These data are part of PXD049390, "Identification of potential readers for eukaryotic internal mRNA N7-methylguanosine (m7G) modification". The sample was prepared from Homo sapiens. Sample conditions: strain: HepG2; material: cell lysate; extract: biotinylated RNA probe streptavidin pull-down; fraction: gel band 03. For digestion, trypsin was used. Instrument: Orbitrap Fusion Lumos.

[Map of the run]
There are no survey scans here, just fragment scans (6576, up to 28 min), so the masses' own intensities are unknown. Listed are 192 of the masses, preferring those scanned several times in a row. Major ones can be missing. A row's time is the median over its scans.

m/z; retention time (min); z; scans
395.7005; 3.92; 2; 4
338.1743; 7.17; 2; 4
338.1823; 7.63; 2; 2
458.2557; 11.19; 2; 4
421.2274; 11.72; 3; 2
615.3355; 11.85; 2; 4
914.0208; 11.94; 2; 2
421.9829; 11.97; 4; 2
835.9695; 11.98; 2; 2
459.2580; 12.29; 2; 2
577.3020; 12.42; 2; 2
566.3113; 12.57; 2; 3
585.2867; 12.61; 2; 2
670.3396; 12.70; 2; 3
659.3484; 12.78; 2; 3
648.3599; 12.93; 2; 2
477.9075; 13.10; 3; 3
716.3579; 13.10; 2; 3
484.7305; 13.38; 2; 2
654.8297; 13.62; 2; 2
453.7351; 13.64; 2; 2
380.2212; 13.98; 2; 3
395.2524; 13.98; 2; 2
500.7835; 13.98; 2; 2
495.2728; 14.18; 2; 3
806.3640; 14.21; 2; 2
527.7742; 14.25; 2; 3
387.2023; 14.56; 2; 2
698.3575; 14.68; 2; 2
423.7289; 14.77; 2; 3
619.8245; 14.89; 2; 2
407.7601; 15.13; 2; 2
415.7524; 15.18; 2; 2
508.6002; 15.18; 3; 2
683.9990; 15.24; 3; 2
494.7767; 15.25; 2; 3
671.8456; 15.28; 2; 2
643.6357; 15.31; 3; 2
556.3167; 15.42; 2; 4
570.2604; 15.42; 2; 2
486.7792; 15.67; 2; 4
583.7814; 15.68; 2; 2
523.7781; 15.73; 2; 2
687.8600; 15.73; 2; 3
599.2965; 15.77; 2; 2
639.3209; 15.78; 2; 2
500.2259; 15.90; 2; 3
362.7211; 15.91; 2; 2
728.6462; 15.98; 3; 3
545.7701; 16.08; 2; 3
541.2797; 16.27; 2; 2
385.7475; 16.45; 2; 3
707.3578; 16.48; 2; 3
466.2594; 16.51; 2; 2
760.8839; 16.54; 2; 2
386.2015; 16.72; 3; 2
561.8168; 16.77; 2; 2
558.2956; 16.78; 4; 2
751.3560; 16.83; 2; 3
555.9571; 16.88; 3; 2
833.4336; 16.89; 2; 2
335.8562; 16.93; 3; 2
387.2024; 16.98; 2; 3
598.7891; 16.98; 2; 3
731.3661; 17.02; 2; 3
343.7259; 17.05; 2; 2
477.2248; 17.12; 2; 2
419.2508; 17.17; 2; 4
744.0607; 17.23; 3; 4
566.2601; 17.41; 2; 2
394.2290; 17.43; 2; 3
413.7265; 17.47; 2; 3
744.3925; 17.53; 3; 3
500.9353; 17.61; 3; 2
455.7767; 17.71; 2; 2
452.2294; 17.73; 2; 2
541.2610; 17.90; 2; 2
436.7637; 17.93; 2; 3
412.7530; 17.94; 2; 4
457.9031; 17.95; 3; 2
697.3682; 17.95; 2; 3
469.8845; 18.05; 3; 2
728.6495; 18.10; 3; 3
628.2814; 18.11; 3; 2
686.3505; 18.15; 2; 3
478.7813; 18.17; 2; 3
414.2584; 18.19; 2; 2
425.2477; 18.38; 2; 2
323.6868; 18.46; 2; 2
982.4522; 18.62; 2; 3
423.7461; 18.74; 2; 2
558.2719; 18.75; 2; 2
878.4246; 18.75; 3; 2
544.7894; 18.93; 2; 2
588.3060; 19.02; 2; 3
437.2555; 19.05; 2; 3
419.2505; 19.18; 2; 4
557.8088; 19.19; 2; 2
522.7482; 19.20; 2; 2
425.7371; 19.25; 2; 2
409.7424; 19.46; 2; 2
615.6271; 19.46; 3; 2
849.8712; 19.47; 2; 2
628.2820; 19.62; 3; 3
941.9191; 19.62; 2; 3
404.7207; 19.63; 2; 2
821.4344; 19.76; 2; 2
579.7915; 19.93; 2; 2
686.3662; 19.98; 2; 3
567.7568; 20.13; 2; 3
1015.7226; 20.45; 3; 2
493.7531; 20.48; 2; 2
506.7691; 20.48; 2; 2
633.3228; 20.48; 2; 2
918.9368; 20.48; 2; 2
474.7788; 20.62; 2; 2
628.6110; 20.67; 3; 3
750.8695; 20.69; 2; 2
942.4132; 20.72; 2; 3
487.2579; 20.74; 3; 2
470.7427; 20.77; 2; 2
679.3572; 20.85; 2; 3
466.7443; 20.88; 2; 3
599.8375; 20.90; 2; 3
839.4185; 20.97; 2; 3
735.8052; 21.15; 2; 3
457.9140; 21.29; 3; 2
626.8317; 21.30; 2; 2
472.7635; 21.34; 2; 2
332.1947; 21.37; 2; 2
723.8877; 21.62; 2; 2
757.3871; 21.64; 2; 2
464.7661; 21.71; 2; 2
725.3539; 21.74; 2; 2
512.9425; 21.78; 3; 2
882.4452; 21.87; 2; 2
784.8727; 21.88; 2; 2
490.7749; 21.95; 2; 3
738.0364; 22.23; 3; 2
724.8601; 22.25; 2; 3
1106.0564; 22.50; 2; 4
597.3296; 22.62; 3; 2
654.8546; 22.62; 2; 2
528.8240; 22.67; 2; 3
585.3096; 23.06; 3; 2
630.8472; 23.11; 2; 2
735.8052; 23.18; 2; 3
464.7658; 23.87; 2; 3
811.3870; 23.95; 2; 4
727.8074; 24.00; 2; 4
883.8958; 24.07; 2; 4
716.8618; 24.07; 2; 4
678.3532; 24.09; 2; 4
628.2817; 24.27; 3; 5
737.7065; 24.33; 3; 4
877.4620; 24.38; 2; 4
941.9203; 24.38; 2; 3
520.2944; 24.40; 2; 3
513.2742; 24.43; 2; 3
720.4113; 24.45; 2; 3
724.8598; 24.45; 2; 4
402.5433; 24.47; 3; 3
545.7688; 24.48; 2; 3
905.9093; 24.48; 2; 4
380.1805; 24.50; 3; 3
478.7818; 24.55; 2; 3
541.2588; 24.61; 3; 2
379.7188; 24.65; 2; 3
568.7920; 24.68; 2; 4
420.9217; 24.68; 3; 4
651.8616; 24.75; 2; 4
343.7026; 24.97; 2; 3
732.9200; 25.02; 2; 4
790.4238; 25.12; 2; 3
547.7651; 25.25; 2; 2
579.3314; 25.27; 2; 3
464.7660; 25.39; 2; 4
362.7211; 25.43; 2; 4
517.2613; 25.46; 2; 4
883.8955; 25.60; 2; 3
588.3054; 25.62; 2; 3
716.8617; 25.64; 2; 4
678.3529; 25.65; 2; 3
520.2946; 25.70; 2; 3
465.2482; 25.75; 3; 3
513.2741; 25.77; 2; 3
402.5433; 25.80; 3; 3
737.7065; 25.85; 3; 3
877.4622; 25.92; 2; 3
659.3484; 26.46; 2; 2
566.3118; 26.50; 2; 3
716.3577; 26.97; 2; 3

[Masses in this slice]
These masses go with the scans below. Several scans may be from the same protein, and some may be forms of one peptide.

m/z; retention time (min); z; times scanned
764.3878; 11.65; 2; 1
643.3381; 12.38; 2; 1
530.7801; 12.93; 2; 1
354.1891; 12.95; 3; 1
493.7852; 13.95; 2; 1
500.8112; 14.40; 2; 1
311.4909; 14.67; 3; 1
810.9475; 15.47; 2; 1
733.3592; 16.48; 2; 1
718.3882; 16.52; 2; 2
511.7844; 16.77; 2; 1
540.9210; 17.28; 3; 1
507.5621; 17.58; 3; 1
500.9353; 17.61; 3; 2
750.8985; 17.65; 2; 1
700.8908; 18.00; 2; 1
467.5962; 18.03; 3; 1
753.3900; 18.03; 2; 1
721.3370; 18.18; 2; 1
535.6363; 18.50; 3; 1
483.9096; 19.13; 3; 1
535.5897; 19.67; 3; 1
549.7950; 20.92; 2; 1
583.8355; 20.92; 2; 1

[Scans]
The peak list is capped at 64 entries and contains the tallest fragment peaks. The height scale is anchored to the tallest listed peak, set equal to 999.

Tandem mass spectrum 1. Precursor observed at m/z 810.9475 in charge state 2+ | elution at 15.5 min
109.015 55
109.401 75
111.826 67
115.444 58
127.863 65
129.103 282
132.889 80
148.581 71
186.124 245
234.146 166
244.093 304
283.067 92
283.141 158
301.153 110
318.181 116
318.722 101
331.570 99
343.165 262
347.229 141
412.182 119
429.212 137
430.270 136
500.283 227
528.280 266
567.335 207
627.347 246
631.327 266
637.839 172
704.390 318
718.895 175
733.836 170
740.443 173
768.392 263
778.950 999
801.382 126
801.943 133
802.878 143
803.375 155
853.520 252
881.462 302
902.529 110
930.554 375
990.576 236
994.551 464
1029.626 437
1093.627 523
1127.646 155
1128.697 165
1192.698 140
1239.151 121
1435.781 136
Peak identities:
* 778.950 = p-CH4SO²⁺
* 1093.627 = y(9)
* 994.551 = y(8)
* 1029.626 = y(9)-CH4SO
* 930.554 = y(8)-CH4SO
* 704.390 = y(6)-CH4SO
* 244.093 = int(DQ)
* 881.462 = y(7)
* 129.103 = y(1)-H2O
* 528.280 = b(5)
* 631.327 = y(5)
* 768.392 = y(6)
* 343.165 = int(DQV)
* 853.520 = b(8)
* 627.347 = b(6)
* 186.124 = b(2)
* 990.576 = b(9)
* 500.283 = a(5)
* 740.443 = b(7)
* 637.839 = b(11)²⁺
* 234.146 = y(2)
* 1128.697 = y(10)-CH4SO
* 283.141 = b(3)-H2O
* 1127.646 = b(10)
* 347.229 = y(3)
* 1192.698 = y(10)
* 429.212 = b(4)
* 430.270 = y(4)-CH4SO
* 1435.781 = y(12)
* 801.943 = p-H2O²⁺
* 412.182 = b(4)-NH3
* 301.153 = b(3)
Top hit: GKDQVVILHHM(ox)LSK (confident)

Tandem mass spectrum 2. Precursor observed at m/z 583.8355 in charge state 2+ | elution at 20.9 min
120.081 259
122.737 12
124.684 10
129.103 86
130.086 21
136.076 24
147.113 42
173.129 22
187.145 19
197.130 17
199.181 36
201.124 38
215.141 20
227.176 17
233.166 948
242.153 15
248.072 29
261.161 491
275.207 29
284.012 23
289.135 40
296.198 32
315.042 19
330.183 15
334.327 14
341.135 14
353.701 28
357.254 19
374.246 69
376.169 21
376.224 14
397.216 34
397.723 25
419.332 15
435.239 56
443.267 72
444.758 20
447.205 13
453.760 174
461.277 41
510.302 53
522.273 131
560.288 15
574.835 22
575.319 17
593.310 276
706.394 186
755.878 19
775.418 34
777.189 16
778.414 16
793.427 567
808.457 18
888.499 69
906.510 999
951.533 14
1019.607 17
Peak identities:
* 906.510 = y(8)
* 233.166 = a(2)
* 793.427 = y(7)
* 261.161 = b(2)
* 593.310 = y(5)
* 120.081 = imm(F)
* 706.394 = y(6)
* 453.760 = y(8)²⁺
* 522.273 = y(4)
* 129.103 = y(1)-H2O
* 443.267 = b(4)-H2O
* 374.246 = b(3)
* 888.499 = y(8)-H2O
* 435.239 = y(3)
* 510.302 = y(9)²⁺
* 147.113 = y(1)
* 461.277 = b(4)
* 289.135 = int(C(cam)K)
* 201.124 = int(LS)
* 199.181 = int(IL-CO)
* 775.418 = y(7)-H2O
* 397.216 = y(7)²⁺
* 248.072 = int(SC(cam))
* 275.207 = y(2)
* 353.701 = y(6)²⁺
* 173.129 = int(LS-CO)
* 574.835 = p-H2O²⁺
* 376.169 = int(SC(cam)K)
* 130.086 = y(1)-NH3
* 444.758 = y(8)-H2O²⁺
* 575.319 = p-NH3²⁺
* 227.176 = int(IL)
* 447.205 = int(ASC(cam)K)
Top hit: FILSLASC(cam)KK (confident)

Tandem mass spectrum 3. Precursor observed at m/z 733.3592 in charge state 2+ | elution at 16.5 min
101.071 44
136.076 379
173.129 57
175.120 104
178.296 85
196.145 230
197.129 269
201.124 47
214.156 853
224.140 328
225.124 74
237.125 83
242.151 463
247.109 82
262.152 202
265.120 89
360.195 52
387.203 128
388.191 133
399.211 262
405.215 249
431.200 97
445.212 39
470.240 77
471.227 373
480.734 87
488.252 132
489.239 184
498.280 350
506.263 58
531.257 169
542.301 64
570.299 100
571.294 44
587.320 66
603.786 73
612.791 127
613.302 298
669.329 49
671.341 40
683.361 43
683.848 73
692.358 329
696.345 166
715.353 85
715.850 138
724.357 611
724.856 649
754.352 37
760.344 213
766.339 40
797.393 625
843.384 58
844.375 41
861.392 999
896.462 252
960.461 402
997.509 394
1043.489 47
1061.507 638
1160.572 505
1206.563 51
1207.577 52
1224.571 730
Peak identities:
* 861.392 = y(7)
* 214.156 = a(2)
* 1224.571 = y(10)
* 724.856 = p-NH3²⁺
* 1061.507 = y(9)
* 797.393 = y(7)-CH4SO
* 724.357 = p-H2O²⁺
* 1160.572 = y(10)-CH4SO
* 242.151 = b(2)
* 960.461 = y(8)
* 997.509 = y(9)-CH4SO
* 136.076 = imm(Y)
* 498.280 = y(4)
* 224.140 = b(2)-H2O
* 613.302 = y(5)
* 399.211 = y(3)
* 896.462 = y(8)-CH4SO
* 405.215 = b(3)
* 760.344 = y(6)
* 262.152 = y(2)
* 489.239 = b(4)-NH3
* 531.257 = y(9)²⁺
* 696.345 = y(6)-CH4SO
* 388.191 = b(3)-NH3
* 488.252 = b(4)-H2O
* 387.203 = b(3)-H2O
* 612.791 = y(10)²⁺
* 175.120 = y(1)
* 431.200 = y(7)²⁺
* 265.120 = int(YT)
* 480.734 = y(8)²⁺
* 237.125 = int(YT-CO)
* 247.109 = int(YT-H2O)
* 225.124 = b(2)-NH3
* 603.786 = y(10)-H2O²⁺
* 587.320 = b(5)-H2O
* 506.263 = b(4)
* 843.384 = y(7)-H2O
* 173.129 = int(TV-CO)
* 1206.563 = y(10)-H2O
* 669.329 = y(11)²⁺
* 1043.489 = y(9)-H2O
* 201.124 = int(TV)
* 101.071 = a(1)
Top hit: QLYTVTM(ox)DVHSR (confident)

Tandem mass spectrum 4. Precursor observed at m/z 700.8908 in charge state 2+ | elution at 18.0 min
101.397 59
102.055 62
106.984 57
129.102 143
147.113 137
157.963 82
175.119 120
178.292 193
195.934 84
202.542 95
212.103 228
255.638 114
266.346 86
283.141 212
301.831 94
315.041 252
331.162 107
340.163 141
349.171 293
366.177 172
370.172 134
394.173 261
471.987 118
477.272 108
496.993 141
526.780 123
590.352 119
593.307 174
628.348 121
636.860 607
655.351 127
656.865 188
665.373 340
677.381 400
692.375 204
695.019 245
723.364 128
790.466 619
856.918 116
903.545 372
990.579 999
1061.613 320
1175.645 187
Peak identities:
* 990.579 = y(9)
* 790.466 = y(7)
* 636.860 = y(12)²⁺
* 677.381 = y(6)
* 903.545 = y(8)
* 665.373 = y(13)²⁺
* 1061.613 = y(10)
* 349.171 = y(3)
* 394.173 = b(5)-NH3
* 212.103 = int(PN)
* 283.141 = int(PNA)
* 692.375 = p-NH3²⁺
* 656.865 = y(13)-NH3²⁺
* 1175.645 = y(11)
* 593.307 = b(7)-H2O
* 129.102 = y(1)-H2O
* 340.163 = b(4)
* 147.113 = y(1)
* 370.172 = int(PNAS)
* 628.348 = y(12)-NH3²⁺
* 590.352 = y(5)
* 477.272 = y(4)
* 331.162 = y(3)-H2O
Top hit: AGPNASIISLKSDK (confident)

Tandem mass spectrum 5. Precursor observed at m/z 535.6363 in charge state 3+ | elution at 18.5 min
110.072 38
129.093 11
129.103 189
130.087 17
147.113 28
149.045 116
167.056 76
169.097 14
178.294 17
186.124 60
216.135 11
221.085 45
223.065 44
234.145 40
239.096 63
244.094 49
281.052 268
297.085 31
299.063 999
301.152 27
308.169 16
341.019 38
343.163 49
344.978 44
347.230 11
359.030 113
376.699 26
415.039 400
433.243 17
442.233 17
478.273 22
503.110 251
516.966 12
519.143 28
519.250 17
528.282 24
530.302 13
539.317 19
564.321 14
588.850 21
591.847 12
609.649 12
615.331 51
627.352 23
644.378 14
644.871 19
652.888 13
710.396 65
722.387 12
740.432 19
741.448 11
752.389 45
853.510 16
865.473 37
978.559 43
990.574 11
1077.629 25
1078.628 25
Compared with scan 1, the neutral mass is about 15.99 Da lighter. Recurring here: scan 1's b(3), b(5), b(6), b(7), b(8), b(9), y(2) and y(3). Moved by the same mass: scan 1's y(5) to 615.331, y(6) to 752.389, y(7) to 865.473, y(8) to 978.559, y(9) to 1077.629.
Peak identities:
* 129.103 = y(1)-H2O
* 710.396 = y(12)²⁺
* 186.124 = b(2)
* 615.331 = y(5)
* 343.163 = int(DQV)
* 752.389 = y(6)
* 978.559 = y(8)
* 234.145 = y(2)
* 110.072 = imm(H)
* 865.473 = y(7)
* 147.113 = y(1)
* 301.152 = b(3)
* 376.699 = y(6)²⁺
* 1078.628 = y(9)+i
* 1077.629 = y(9)
* 528.282 = b(5)
* 627.352 = b(6)
* 478.273 = y(4)
* 588.850 = y(10)²⁺
* 740.432 = b(7)
* 539.317 = y(9)²⁺
* 442.233 = int(DQVV)
* 433.243 = y(7)²⁺
* 130.087 = y(1)-NH3
* 519.250 = int(LHHM)
* 308.169 = y(5)²⁺
* 853.510 = b(8)
* 564.321 = b(10)²⁺
* 169.097 = b(2)-NH3
* 652.888 = y(11)²⁺
* 990.574 = b(9)
* 216.135 = y(2)-H2O
* 347.230 = y(3)
Top hit: GKDQVVILHHMLSK (confident)

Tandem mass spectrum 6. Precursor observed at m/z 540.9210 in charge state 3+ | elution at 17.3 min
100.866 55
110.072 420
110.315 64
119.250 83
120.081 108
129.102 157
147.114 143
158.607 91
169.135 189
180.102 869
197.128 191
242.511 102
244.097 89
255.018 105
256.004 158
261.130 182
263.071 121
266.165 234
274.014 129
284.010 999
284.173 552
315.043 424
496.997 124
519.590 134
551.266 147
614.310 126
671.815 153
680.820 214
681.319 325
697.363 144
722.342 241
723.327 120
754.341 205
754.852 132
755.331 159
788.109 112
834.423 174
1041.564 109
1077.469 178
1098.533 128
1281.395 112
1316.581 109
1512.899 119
Peak identities:
* 284.173 = y(2)
* 110.072 = imm(H)
* 681.319 = y(11)²⁺+i
* 722.342 = y(12)-CH4SO²⁺
* 266.165 = y(2)-H2O
* 680.820 = y(11)²⁺
* 754.341 = y(12)²⁺
* 197.128 = b(2)-CH4SO
* 261.130 = b(2)
* 834.423 = y(7)
* 129.102 = y(1)-H2O
* 671.815 = y(11)-H2O²⁺
* 697.363 = y(6)
* 147.114 = y(1)
* 519.590 = p-CH4SO³⁺
* 1098.533 = y(9)
* 614.310 = y(10)-H2O²⁺
* 120.081 = imm(F)
Top hit: LM(ox)DFTYHANIDHK (confident)

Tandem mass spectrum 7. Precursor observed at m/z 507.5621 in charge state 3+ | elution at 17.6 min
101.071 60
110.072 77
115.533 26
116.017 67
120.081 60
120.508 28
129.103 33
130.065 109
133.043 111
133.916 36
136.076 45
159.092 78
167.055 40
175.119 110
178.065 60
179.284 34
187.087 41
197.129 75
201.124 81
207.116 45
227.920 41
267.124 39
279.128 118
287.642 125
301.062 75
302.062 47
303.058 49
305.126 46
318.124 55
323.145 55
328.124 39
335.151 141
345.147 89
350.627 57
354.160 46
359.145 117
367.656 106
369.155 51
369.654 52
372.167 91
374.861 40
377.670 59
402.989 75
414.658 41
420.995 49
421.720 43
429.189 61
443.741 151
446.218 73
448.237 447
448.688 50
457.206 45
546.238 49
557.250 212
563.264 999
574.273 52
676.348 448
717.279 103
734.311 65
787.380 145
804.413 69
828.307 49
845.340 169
Peak identities:
* 563.264 = y(4)
* 676.348 = y(5)
* 448.237 = y(3)
* 557.250 = b(5)
* 845.340 = b(7)
* 787.380 = y(6)-NH3
* 335.151 = y(2)
* 279.128 = b(5)²⁺
* 359.145 = b(6)²⁺
* 133.043 = imm(C(cam))
* 175.119 = y(1)
* 717.279 = b(6)
* 372.167 = b(3)
* 110.072 = imm(H)
* 804.413 = y(6)
* 429.189 = b(4)
* 101.071 = imm(Q)
* 120.081 = imm(F)
* 350.627 = b(6)-NH3²⁺
* 318.124 = y(2)-NH3
* 323.145 = int(HGQ)
* 546.238 = y(4)-NH3
* 828.307 = b(7)-NH3
* 354.160 = b(3)-H2O
* 207.116 = a(2)
* 414.658 = b(7)-NH3²⁺
Top hit: SFHGQC(cam)QLDLC(cam)R (confident)

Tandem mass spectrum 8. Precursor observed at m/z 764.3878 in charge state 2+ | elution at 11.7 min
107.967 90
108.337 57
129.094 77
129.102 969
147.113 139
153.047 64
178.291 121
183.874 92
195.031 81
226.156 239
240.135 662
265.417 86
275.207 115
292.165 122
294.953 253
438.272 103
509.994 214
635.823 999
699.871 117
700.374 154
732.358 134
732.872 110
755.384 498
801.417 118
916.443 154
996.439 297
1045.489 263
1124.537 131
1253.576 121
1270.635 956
Peak identities:
* 635.823 = y(10)²⁺
* 129.102 = y(1)-H2O
* 1270.635 = y(10)
* 240.135 = b(2)-H2O
* 755.384 = p-H2O²⁺
* 1045.489 = y(8)
* 226.156 = int(KP)
* 700.374 = y(11)²⁺+i
* 916.443 = y(7)
* 147.113 = y(1)
* 292.165 = int(YK)
* 1253.576 = b(10)
* 801.417 = y(6)
* 699.871 = y(11)²⁺
* 275.207 = y(2)
* 438.272 = y(3)
Top hit: EKPKEDAYEYKK (confident)

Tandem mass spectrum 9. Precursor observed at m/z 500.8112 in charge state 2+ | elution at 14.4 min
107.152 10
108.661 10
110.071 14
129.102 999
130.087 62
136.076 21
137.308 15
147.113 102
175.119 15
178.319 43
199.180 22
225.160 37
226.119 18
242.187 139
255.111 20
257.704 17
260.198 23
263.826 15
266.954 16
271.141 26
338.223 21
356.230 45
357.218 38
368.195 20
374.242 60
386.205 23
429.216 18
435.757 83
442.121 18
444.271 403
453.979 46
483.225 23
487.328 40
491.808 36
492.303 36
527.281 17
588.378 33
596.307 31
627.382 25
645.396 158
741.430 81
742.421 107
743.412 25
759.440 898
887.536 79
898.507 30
Peak identities:
* 129.102 = y(1)-H2O
* 759.440 = y(7)
* 444.271 = y(8)²⁺
* 645.396 = y(6)
* 242.187 = b(2)
* 742.421 = y(7)-NH3
* 147.113 = y(1)
* 435.757 = y(8)-NH3²⁺
* 741.430 = b(7)
* 887.536 = y(8)
* 130.087 = y(1)-NH3
* 374.242 = y(3)
* 356.230 = b(3)
* 487.328 = y(4)
* 357.218 = y(3)-NH3
* 225.160 = b(2)-NH3
* 491.808 = p-H2O²⁺
* 492.303 = p-NH3²⁺
* 588.378 = y(5)
* 627.382 = b(6)
* 386.205 = int(NGTL)
* 260.198 = y(2)
* 338.223 = b(3)-H2O
Top hit: IKNGTLNIK (confident)

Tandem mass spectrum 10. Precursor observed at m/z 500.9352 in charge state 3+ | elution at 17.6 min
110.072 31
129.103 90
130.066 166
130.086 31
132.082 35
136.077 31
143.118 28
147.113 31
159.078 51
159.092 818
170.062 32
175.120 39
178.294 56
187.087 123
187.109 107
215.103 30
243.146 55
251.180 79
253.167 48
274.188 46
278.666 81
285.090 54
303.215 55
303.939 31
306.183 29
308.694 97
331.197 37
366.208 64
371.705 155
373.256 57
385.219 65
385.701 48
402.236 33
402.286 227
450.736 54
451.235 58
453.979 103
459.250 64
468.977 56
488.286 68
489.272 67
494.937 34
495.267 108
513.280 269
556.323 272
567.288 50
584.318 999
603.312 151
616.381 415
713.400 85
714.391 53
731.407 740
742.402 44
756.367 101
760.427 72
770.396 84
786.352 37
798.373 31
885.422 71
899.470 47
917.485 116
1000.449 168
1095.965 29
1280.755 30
Peak identities:
* 584.318 = b(5)
* 159.092 = imm(W)
* 731.407 = y(6)
* 616.381 = y(5)
* 556.323 = a(5)
* 513.280 = b(4)
* 402.286 = y(3)
* 1000.449 = b(8)
* 917.485 = y(7)
* 495.267 = p-NH3³⁺
* 187.109 = int(DV-CO)
* 308.694 = y(5)²⁺
* 129.103 = y(1)-H2O
* 713.400 = y(6)-H2O
* 770.396 = b(6)
* 251.180 = y(4)²⁺
* 885.422 = b(7)
* 385.219 = b(3)
* 459.250 = y(7)²⁺
* 366.208 = y(6)²⁺
* 451.235 = y(7)-NH3²⁺+i
* 303.215 = y(2)
* 450.736 = y(7)-NH3²⁺
* 714.391 = y(6)-NH3
* 567.288 = b(5)-NH3
* 385.701 = b(6)²⁺
* 253.167 = b(2)-NH3
* 899.470 = y(7)-H2O
* 742.402 = a(6)
* 494.937 = p-H2O³⁺
* 147.113 = y(1)
* 130.086 = y(1)-NH3
* 215.103 = int(DV)
Top hit: IRDQAWDDVVRK (confident)

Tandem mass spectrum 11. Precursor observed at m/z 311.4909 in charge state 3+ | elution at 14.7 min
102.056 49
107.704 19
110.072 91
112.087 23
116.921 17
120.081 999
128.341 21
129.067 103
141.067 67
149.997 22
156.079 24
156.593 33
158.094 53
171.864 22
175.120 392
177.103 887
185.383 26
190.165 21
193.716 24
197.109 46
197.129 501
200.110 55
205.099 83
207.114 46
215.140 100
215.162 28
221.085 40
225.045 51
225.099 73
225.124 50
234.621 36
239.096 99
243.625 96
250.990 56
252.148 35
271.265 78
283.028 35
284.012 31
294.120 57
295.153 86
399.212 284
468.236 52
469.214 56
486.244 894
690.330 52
Peak identities:
* 120.081 = imm(F)
* 486.244 = y(4)
* 177.103 = int(GF-CO)
* 175.120 = y(1)
* 399.212 = y(3)
* 215.140 = a(2)
* 243.625 = y(4)²⁺
* 110.072 = imm(H)
* 295.153 = y(2)-NH3
* 205.099 = int(GF)
* 225.099 = int(SH)
* 469.214 = y(4)-NH3
* 200.110 = y(3)²⁺
* 158.094 = y(1)-NH3
* 690.330 = y(6)
* 468.236 = y(4)-H2O
* 225.124 = b(2)-H2O
* 102.056 = a(1)
* 234.621 = y(4)-H2O²⁺
* 156.593 = y(2)²⁺
* 112.087 = imm(R-NH3)
Top hit: ELGFSSHR (confident)

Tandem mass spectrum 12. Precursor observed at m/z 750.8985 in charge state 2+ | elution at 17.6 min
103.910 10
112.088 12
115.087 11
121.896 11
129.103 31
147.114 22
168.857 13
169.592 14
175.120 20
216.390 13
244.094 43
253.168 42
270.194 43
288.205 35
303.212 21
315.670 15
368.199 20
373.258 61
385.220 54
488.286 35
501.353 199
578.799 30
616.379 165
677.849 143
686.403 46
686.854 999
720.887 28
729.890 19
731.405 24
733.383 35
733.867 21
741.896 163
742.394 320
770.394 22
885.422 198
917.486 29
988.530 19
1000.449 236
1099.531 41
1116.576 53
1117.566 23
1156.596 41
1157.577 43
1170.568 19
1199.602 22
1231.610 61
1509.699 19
Same neutral mass as scan 10, at another charge and at about the same time. The peaks in common include that scan's b(6), b(7), b(8), y(1), y(2), y(5), y(6) and y(7).
Peak identities:
* 742.394 = p-NH3²⁺
* 1000.449 = b(8)
* 501.353 = y(4)
* 885.422 = b(7)
* 616.379 = y(5)
* 741.896 = p-H2O²⁺
* 677.849 = b(11)²⁺
* 1231.610 = y(10)
* 385.220 = b(3)
* 1116.576 = y(9)
* 270.194 = b(2)
* 244.094 = int(DQ)
* 253.168 = b(2)-NH3
* 1099.531 = b(9)
* 129.103 = y(1)-H2O
* 917.486 = y(7)
* 731.405 = y(6)
* 770.394 = b(6)
* 147.114 = y(1)
* 303.212 = y(2)
* 368.199 = b(3)-NH3
* 988.530 = y(8)
* 112.088 = imm(R-NH3)
Top hit: IRDQAWDDVVRK (confident)

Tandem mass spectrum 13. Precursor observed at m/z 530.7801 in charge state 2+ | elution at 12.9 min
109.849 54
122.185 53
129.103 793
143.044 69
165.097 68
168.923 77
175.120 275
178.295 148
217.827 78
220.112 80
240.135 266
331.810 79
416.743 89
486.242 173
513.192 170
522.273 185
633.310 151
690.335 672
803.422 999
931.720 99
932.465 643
Against scan 11, the neutral mass is about 128.09 Da heavier. Shared peaks include that scan's y(1), y(4) and y(6).
Peak identities:
* 803.422 = y(7)
* 690.335 = y(6)
* 932.465 = y(8)
* 175.120 = y(1)
* 240.135 = b(2)-H2O
* 522.273 = p-NH3²⁺
* 486.242 = y(4)
* 633.310 = y(5)
Top hit: KELGFSSHR (confident)

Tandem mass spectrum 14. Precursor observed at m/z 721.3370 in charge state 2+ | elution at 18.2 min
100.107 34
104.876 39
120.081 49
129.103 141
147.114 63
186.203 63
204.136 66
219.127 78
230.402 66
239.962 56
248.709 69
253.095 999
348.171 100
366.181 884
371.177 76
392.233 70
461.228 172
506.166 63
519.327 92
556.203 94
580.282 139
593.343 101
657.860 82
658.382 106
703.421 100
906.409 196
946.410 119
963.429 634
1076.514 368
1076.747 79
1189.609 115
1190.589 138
Peak identities:
* 253.095 = b(2)
* 366.181 = b(3)
* 963.429 = y(9)
* 1076.514 = y(10)
* 906.409 = y(8)
* 129.103 = y(1)-H2O
* 580.282 = y(5)
* 946.410 = y(9)-NH3
* 1189.609 = y(11)
* 348.171 = b(3)-H2O
* 556.203 = int(PNDND)
* 204.136 = y(2)
* 147.114 = y(1)
* 120.081 = imm(F)
Top hit: DHLIGPNDNDFGK (confident)

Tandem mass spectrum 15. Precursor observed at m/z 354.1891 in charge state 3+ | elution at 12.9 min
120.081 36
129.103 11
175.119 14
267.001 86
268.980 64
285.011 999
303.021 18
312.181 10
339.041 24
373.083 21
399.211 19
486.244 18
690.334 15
Same neutral mass as scan 13, at another charge and at about the same time. Recurring here: that scan's y(1), y(4) and y(6).
Peak identities:
* 120.081 = imm(F)
* 399.211 = y(3)
* 486.244 = y(4)
* 690.334 = y(6)
* 175.119 = y(1)
* 312.181 = y(2)
Top hit: KELGFSSHR (fairly confident)

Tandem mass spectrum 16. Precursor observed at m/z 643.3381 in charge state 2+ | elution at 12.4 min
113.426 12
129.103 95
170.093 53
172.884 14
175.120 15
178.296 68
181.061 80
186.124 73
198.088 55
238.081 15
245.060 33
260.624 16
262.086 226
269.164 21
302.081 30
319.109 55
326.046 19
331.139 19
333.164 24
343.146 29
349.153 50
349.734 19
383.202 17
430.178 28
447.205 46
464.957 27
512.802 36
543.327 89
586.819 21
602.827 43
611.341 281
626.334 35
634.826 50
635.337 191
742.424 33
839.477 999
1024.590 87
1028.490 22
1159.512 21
Peak identities:
* 839.477 = y(8)
* 611.341 = p-CH4SO²⁺
* 262.086 = b(2)
* 543.327 = y(5)
* 1024.590 = y(10)
* 186.124 = int(GK)
* 198.088 = b(2)-CH4SO
* 319.109 = b(3)
* 634.826 = p-NH3²⁺
* 447.205 = b(4)
* 512.802 = y(10)²⁺
* 742.424 = y(7)
* 245.060 = b(2)-NH3
* 302.081 = b(3)-NH3
* 430.178 = b(4)-NH3
* 383.202 = b(4)-CH4SO
* 175.120 = y(1)
Top hit: NM(ox)GKPAQPALSR (confident)

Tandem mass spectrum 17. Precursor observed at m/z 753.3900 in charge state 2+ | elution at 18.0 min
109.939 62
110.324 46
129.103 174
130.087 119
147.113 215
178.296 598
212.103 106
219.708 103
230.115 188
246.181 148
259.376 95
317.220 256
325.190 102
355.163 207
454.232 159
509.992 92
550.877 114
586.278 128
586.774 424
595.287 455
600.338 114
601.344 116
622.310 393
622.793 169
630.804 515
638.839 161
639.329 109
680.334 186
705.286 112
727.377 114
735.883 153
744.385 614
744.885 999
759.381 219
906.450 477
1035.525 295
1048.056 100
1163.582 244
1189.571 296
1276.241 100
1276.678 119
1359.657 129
Peak identities:
* 744.885 = p-NH3²⁺
* 744.385 = p-H2O²⁺
* 630.804 = b(11)²⁺
* 595.287 = b(10)²⁺
* 586.774 = b(10)-NH3²⁺
* 622.310 = y(6)
* 1189.571 = b(10)
* 1035.525 = y(9)
* 317.220 = y(3)
* 1163.582 = y(10)
* 759.381 = y(7)
* 147.113 = y(1)
* 230.115 = b(2)
* 680.334 = b(12)²⁺
* 129.103 = y(1)-H2O
* 638.839 = y(11)²⁺
* 454.232 = y(4)
* 246.181 = y(2)
* 1359.657 = b(12)
* 586.278 = b(10)-H2O²⁺
* 130.087 = y(1)-NH3
* 1276.678 = y(11)
* 212.103 = b(2)-H2O
* 325.190 = b(3)-H2O
Top hit: QTIQYIHPADAVK with a sodium ion in place of a proton (+21.982 Da) (unlocalised) (fairly confident)

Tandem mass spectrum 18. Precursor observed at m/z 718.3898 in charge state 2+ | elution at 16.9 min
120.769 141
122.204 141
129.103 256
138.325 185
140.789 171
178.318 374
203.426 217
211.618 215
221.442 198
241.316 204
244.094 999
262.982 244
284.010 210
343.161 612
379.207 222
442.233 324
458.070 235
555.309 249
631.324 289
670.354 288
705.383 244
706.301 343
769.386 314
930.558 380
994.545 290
Compared with scan 1, this peptide measures about 185.12 Da lighter. The peaks in common include scan 1's y(5) and y(8). Moved by the same mass: that scan's b(4) to 244.094 (b(2) here), b(5) to 343.161 (b(3) here), b(6) to 442.233 (b(4) here).
Peak identities:
* 244.094 = b(2)
* 343.161 = b(3)
* 930.558 = y(8)-CH4SO
* 442.233 = b(4)
* 994.545 = y(8)
* 631.324 = y(5)
* 129.103 = y(1)-H2O
* 555.309 = b(5)
Top hit: DQVVILHHM(ox)LSK (fairly confident)

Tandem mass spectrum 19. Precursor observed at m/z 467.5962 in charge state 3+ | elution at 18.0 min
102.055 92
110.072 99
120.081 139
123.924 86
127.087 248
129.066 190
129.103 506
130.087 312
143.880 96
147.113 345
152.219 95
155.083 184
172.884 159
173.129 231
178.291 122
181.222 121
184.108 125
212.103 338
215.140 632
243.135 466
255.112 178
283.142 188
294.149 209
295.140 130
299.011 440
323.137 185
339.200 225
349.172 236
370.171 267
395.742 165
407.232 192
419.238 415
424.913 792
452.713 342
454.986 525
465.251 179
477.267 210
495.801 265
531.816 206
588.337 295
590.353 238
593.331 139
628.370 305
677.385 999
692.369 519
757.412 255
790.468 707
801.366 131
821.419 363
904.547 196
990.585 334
The same neutral mass as scan 4, in a different charge state and at about the same time. The peaks in common include scan 4's y(1), y(3), y(4), y(5), y(6), y(7) and y(9).
Peak identities:
* 677.385 = y(6)
* 424.913 = y(12)³⁺
* 790.468 = y(7)
* 129.103 = y(1)-H2O
* 147.113 = y(1)
* 990.585 = y(9)
* 130.087 = y(1)-NH3
* 588.337 = y(11)²⁺
* 370.171 = int(PNAS)
* 495.801 = y(9)²⁺
* 590.353 = y(5)
* 349.172 = y(3)
* 339.200 = y(6)²⁺
* 477.267 = y(4)
* 129.066 = b(2)
* 283.142 = int(PNA)
* 323.137 = b(4)-NH3
* 395.742 = y(7)²⁺
Top hit: AGPNASIISLKSDK (confident)

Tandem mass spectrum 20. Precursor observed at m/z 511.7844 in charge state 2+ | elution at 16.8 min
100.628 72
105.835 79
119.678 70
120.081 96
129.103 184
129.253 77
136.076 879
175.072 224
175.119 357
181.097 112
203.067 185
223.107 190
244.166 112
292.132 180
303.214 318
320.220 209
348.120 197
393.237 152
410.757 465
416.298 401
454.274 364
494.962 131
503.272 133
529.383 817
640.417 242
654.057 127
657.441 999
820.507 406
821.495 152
Peak identities:
* 657.441 = y(5)
* 136.076 = imm(Y)
* 529.383 = y(4)
* 410.757 = y(6)²⁺
* 820.507 = y(6)
* 416.298 = y(3)
* 454.274 = y(7)²⁺
* 175.119 = y(1)
* 303.214 = y(2)
* 640.417 = y(5)-NH3
* 175.072 = a(2)
* 348.120 = b(3)-H2O
* 203.067 = b(2)
* 292.132 = int(YQ)
* 503.272 = p-NH3²⁺
Top hit: DSYQLLKR (confident)

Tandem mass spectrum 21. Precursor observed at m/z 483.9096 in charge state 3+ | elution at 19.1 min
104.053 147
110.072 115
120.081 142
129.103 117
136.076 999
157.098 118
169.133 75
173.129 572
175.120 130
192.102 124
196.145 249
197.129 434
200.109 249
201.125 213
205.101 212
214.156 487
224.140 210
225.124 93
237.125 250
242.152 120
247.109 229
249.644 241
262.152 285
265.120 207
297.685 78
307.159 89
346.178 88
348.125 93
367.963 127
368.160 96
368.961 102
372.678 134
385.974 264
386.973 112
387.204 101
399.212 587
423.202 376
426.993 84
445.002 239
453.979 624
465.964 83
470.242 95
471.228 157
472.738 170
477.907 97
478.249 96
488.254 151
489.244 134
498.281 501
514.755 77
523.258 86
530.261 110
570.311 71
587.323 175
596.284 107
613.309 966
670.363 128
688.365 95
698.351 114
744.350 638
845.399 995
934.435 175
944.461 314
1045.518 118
Relative to scan 3, this peptide measures about 16.00 Da lighter. Shared peaks include scan 3's b(2), y(1), y(2), y(3), y(4) and y(5). Shifted by that mass, divided by the ion's charge: that scan's y(6) to 744.350, y(7) to 845.399, y(7)²⁺ to 423.202, y(8) to 944.461, y(8)²⁺ to 472.738.
Peak identities:
* 136.076 = imm(Y)
* 845.399 = y(7)
* 613.309 = y(5)
* 744.350 = y(6)
* 399.212 = y(3)
* 173.129 = int(TV-CO)
* 498.281 = y(4)
* 214.156 = a(2)
* 423.202 = y(7)²⁺
* 944.461 = y(8)
* 262.152 = y(2)
* 237.125 = int(YT-CO)
* 200.109 = y(3)²⁺
* 249.644 = y(4)²⁺
* 247.109 = int(YT-H2O)
* 201.125 = int(TV)
* 224.140 = b(2)-H2O
* 265.120 = int(YT)
* 934.435 = b(8)-H2O
* 587.323 = b(5)-H2O
* 472.738 = y(8)²⁺
* 488.254 = b(4)-H2O
* 104.053 = imm(M)
* 372.678 = y(6)²⁺
* 175.120 = y(1)
* 242.152 = b(2)
* 1045.518 = y(9)
* 110.072 = imm(H)
* 596.284 = y(5)-NH3
* 387.204 = b(3)-H2O
* 477.907 = p-H2O³⁺
* 688.365 = b(6)-H2O
* 348.125 = int(TMD)
* 225.124 = b(2)-NH3
* 307.159 = y(5)²⁺
* 523.258 = y(9)²⁺
Top hit: QLYTVTMDVHSR (confident)

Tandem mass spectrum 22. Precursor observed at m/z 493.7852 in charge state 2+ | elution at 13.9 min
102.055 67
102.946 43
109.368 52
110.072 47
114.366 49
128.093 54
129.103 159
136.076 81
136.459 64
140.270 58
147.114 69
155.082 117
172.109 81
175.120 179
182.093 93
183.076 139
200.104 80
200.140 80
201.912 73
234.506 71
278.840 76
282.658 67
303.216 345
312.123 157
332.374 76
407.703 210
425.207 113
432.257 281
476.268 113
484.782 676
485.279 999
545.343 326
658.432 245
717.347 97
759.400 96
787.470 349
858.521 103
Peak identities:
* 485.279 = p-NH3²⁺
* 484.782 = p-H2O²⁺
* 787.470 = y(6)
* 303.216 = y(2)
* 545.343 = y(4)
* 432.257 = y(3)
* 658.432 = y(5)
* 175.120 = y(1)
* 312.123 = b(3)-NH3
* 183.076 = b(2)-NH3
* 425.207 = b(4)-NH3
* 182.093 = b(2)-H2O
* 172.109 = a(2)
* 200.104 = b(2)
* 102.055 = imm(E)
Top hit: QAELLEKR (confident)

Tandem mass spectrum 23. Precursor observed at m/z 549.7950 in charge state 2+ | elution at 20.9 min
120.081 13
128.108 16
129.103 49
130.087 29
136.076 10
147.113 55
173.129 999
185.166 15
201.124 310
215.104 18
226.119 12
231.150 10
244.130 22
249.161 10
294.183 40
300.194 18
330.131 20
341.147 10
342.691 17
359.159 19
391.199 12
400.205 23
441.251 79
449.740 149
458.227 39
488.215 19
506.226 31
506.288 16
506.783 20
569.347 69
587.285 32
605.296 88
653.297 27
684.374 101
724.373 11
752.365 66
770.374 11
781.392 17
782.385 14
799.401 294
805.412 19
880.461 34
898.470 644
Peak identities:
* 173.129 = a(2)
* 898.470 = y(7)
* 201.124 = b(2)
* 799.401 = y(6)
* 449.740 = y(7)²⁺
* 684.374 = y(5)
* 441.251 = y(3)
* 569.347 = y(4)
* 147.113 = y(1)
* 129.103 = y(1)-H2O
* 294.183 = y(2)
* 458.227 = int(VDDK)
* 880.461 = y(7)-H2O
* 506.226 = int(DDKF)
* 130.087 = y(1)-NH3
* 400.205 = y(6)²⁺
* 244.130 = int(DK)
* 330.131 = int(VDD)
* 805.412 = b(7)
* 359.159 = int(DDK)
* 215.104 = int(VD)
* 300.194 = b(3)
* 781.392 = y(6)-H2O
* 342.691 = y(5)²⁺
* 120.081 = imm(F)
* 391.199 = y(6)-H2O²⁺
Top hit: SIVDDKFFK (confident)

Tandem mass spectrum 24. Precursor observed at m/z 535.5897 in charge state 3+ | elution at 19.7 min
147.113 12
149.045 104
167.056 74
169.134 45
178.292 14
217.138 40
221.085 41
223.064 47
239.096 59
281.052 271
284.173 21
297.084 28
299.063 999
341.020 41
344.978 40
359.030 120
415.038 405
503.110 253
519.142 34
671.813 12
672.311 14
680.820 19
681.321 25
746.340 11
Relative to scan 6, the neutral mass is about 15.99 Da lighter. Shared peaks include that scan's y(1), y(2) and y(11)²⁺. Shifted by that mass, divided by the ion's charge: scan 6's y(12)²⁺ to 746.340.
Peak identities:
* 217.138 = a(2)
* 681.321 = y(11)²⁺+i
* 284.173 = y(2)
* 680.820 = y(11)²⁺
* 672.311 = y(11)-NH3²⁺
* 147.113 = y(1)
* 671.813 = y(11)-H2O²⁺
* 746.340 = y(12)²⁺
Top hit: LMDFTYHANIDHK (fairly confident)

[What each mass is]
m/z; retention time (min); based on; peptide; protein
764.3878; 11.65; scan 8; EKPKEDAYEYKK; MPHOSPH10
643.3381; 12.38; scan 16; NM(ox)GKPAQPALSR; NAT10
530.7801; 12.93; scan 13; KELGFSSHR; NAT10
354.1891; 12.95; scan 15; KELGFSSHR; NAT10
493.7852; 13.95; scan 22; QAELLEKR; SRPK1 (or a close relative)
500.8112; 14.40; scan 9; IKNGTLNIK; NAT10
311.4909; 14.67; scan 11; ELGFSSHR; NAT10
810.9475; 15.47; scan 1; GKDQVVILHHM(ox)LSK; NAT10
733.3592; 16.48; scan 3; QLYTVTM(ox)DVHSR; NAT10
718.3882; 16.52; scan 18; DQVVILHHM(ox)LSK; NAT10
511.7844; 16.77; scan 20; DSYQLLKR; TAF5
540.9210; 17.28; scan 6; LM(ox)DFTYHANIDHK; ZC3H7A
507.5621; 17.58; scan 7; SFHGQC(cam)QLDLC(cam)R; ZC3H7A
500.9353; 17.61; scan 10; IRDQAWDDVVRK; MPHOSPH10
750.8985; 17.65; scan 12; IRDQAWDDVVRK; MPHOSPH10
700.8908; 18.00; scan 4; AGPNASIISLKSDK; NAT10
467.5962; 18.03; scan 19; AGPNASIISLKSDK; NAT10
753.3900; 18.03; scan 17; QTIQYIHPADAVK with a sodium ion in place of a proton (+21.982 Da); the site is not settled; NAT10
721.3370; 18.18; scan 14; DHLIGPNDNDFGK; ZC3H7A
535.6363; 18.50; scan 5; GKDQVVILHHMLSK; NAT10
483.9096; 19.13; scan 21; QLYTVTMDVHSR; NAT10
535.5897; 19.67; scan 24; LMDFTYHANIDHK; ZC3H7A
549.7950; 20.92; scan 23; SIVDDKFFK; MPHOSPH10
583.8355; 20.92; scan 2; FILSLASC(cam)KK; NAT10

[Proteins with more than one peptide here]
- Scans 1, 2, 3, 4, 5, 9, 11, 13, 15, 16, 17, 18, 19 and 21: 10 peptides of RNA cytidine acetyltransferase (NAT10, Q9H0A0). These scans cover residues 33-46, 61-69, 80-88, 159-170, 187-196, 366-378, 799-810 and 979-992 of its 1025 residues.
- Scans 6, 7, 14 and 24: 3 peptides of Zinc finger CCCH domain-containing protein 7A (ZC3H7A, Q8IWR0). These scans cover residues 457-469, 625-636 and 950-962 of its 971 residues.
- Scans 8, 10, 12 and 23: 3 peptides of U3 small nucleolar ribonucleoprotein protein MPP10 (MPHOSPH10, O00566). These scans cover residues 198-206 and 433-456 of its 681 residues.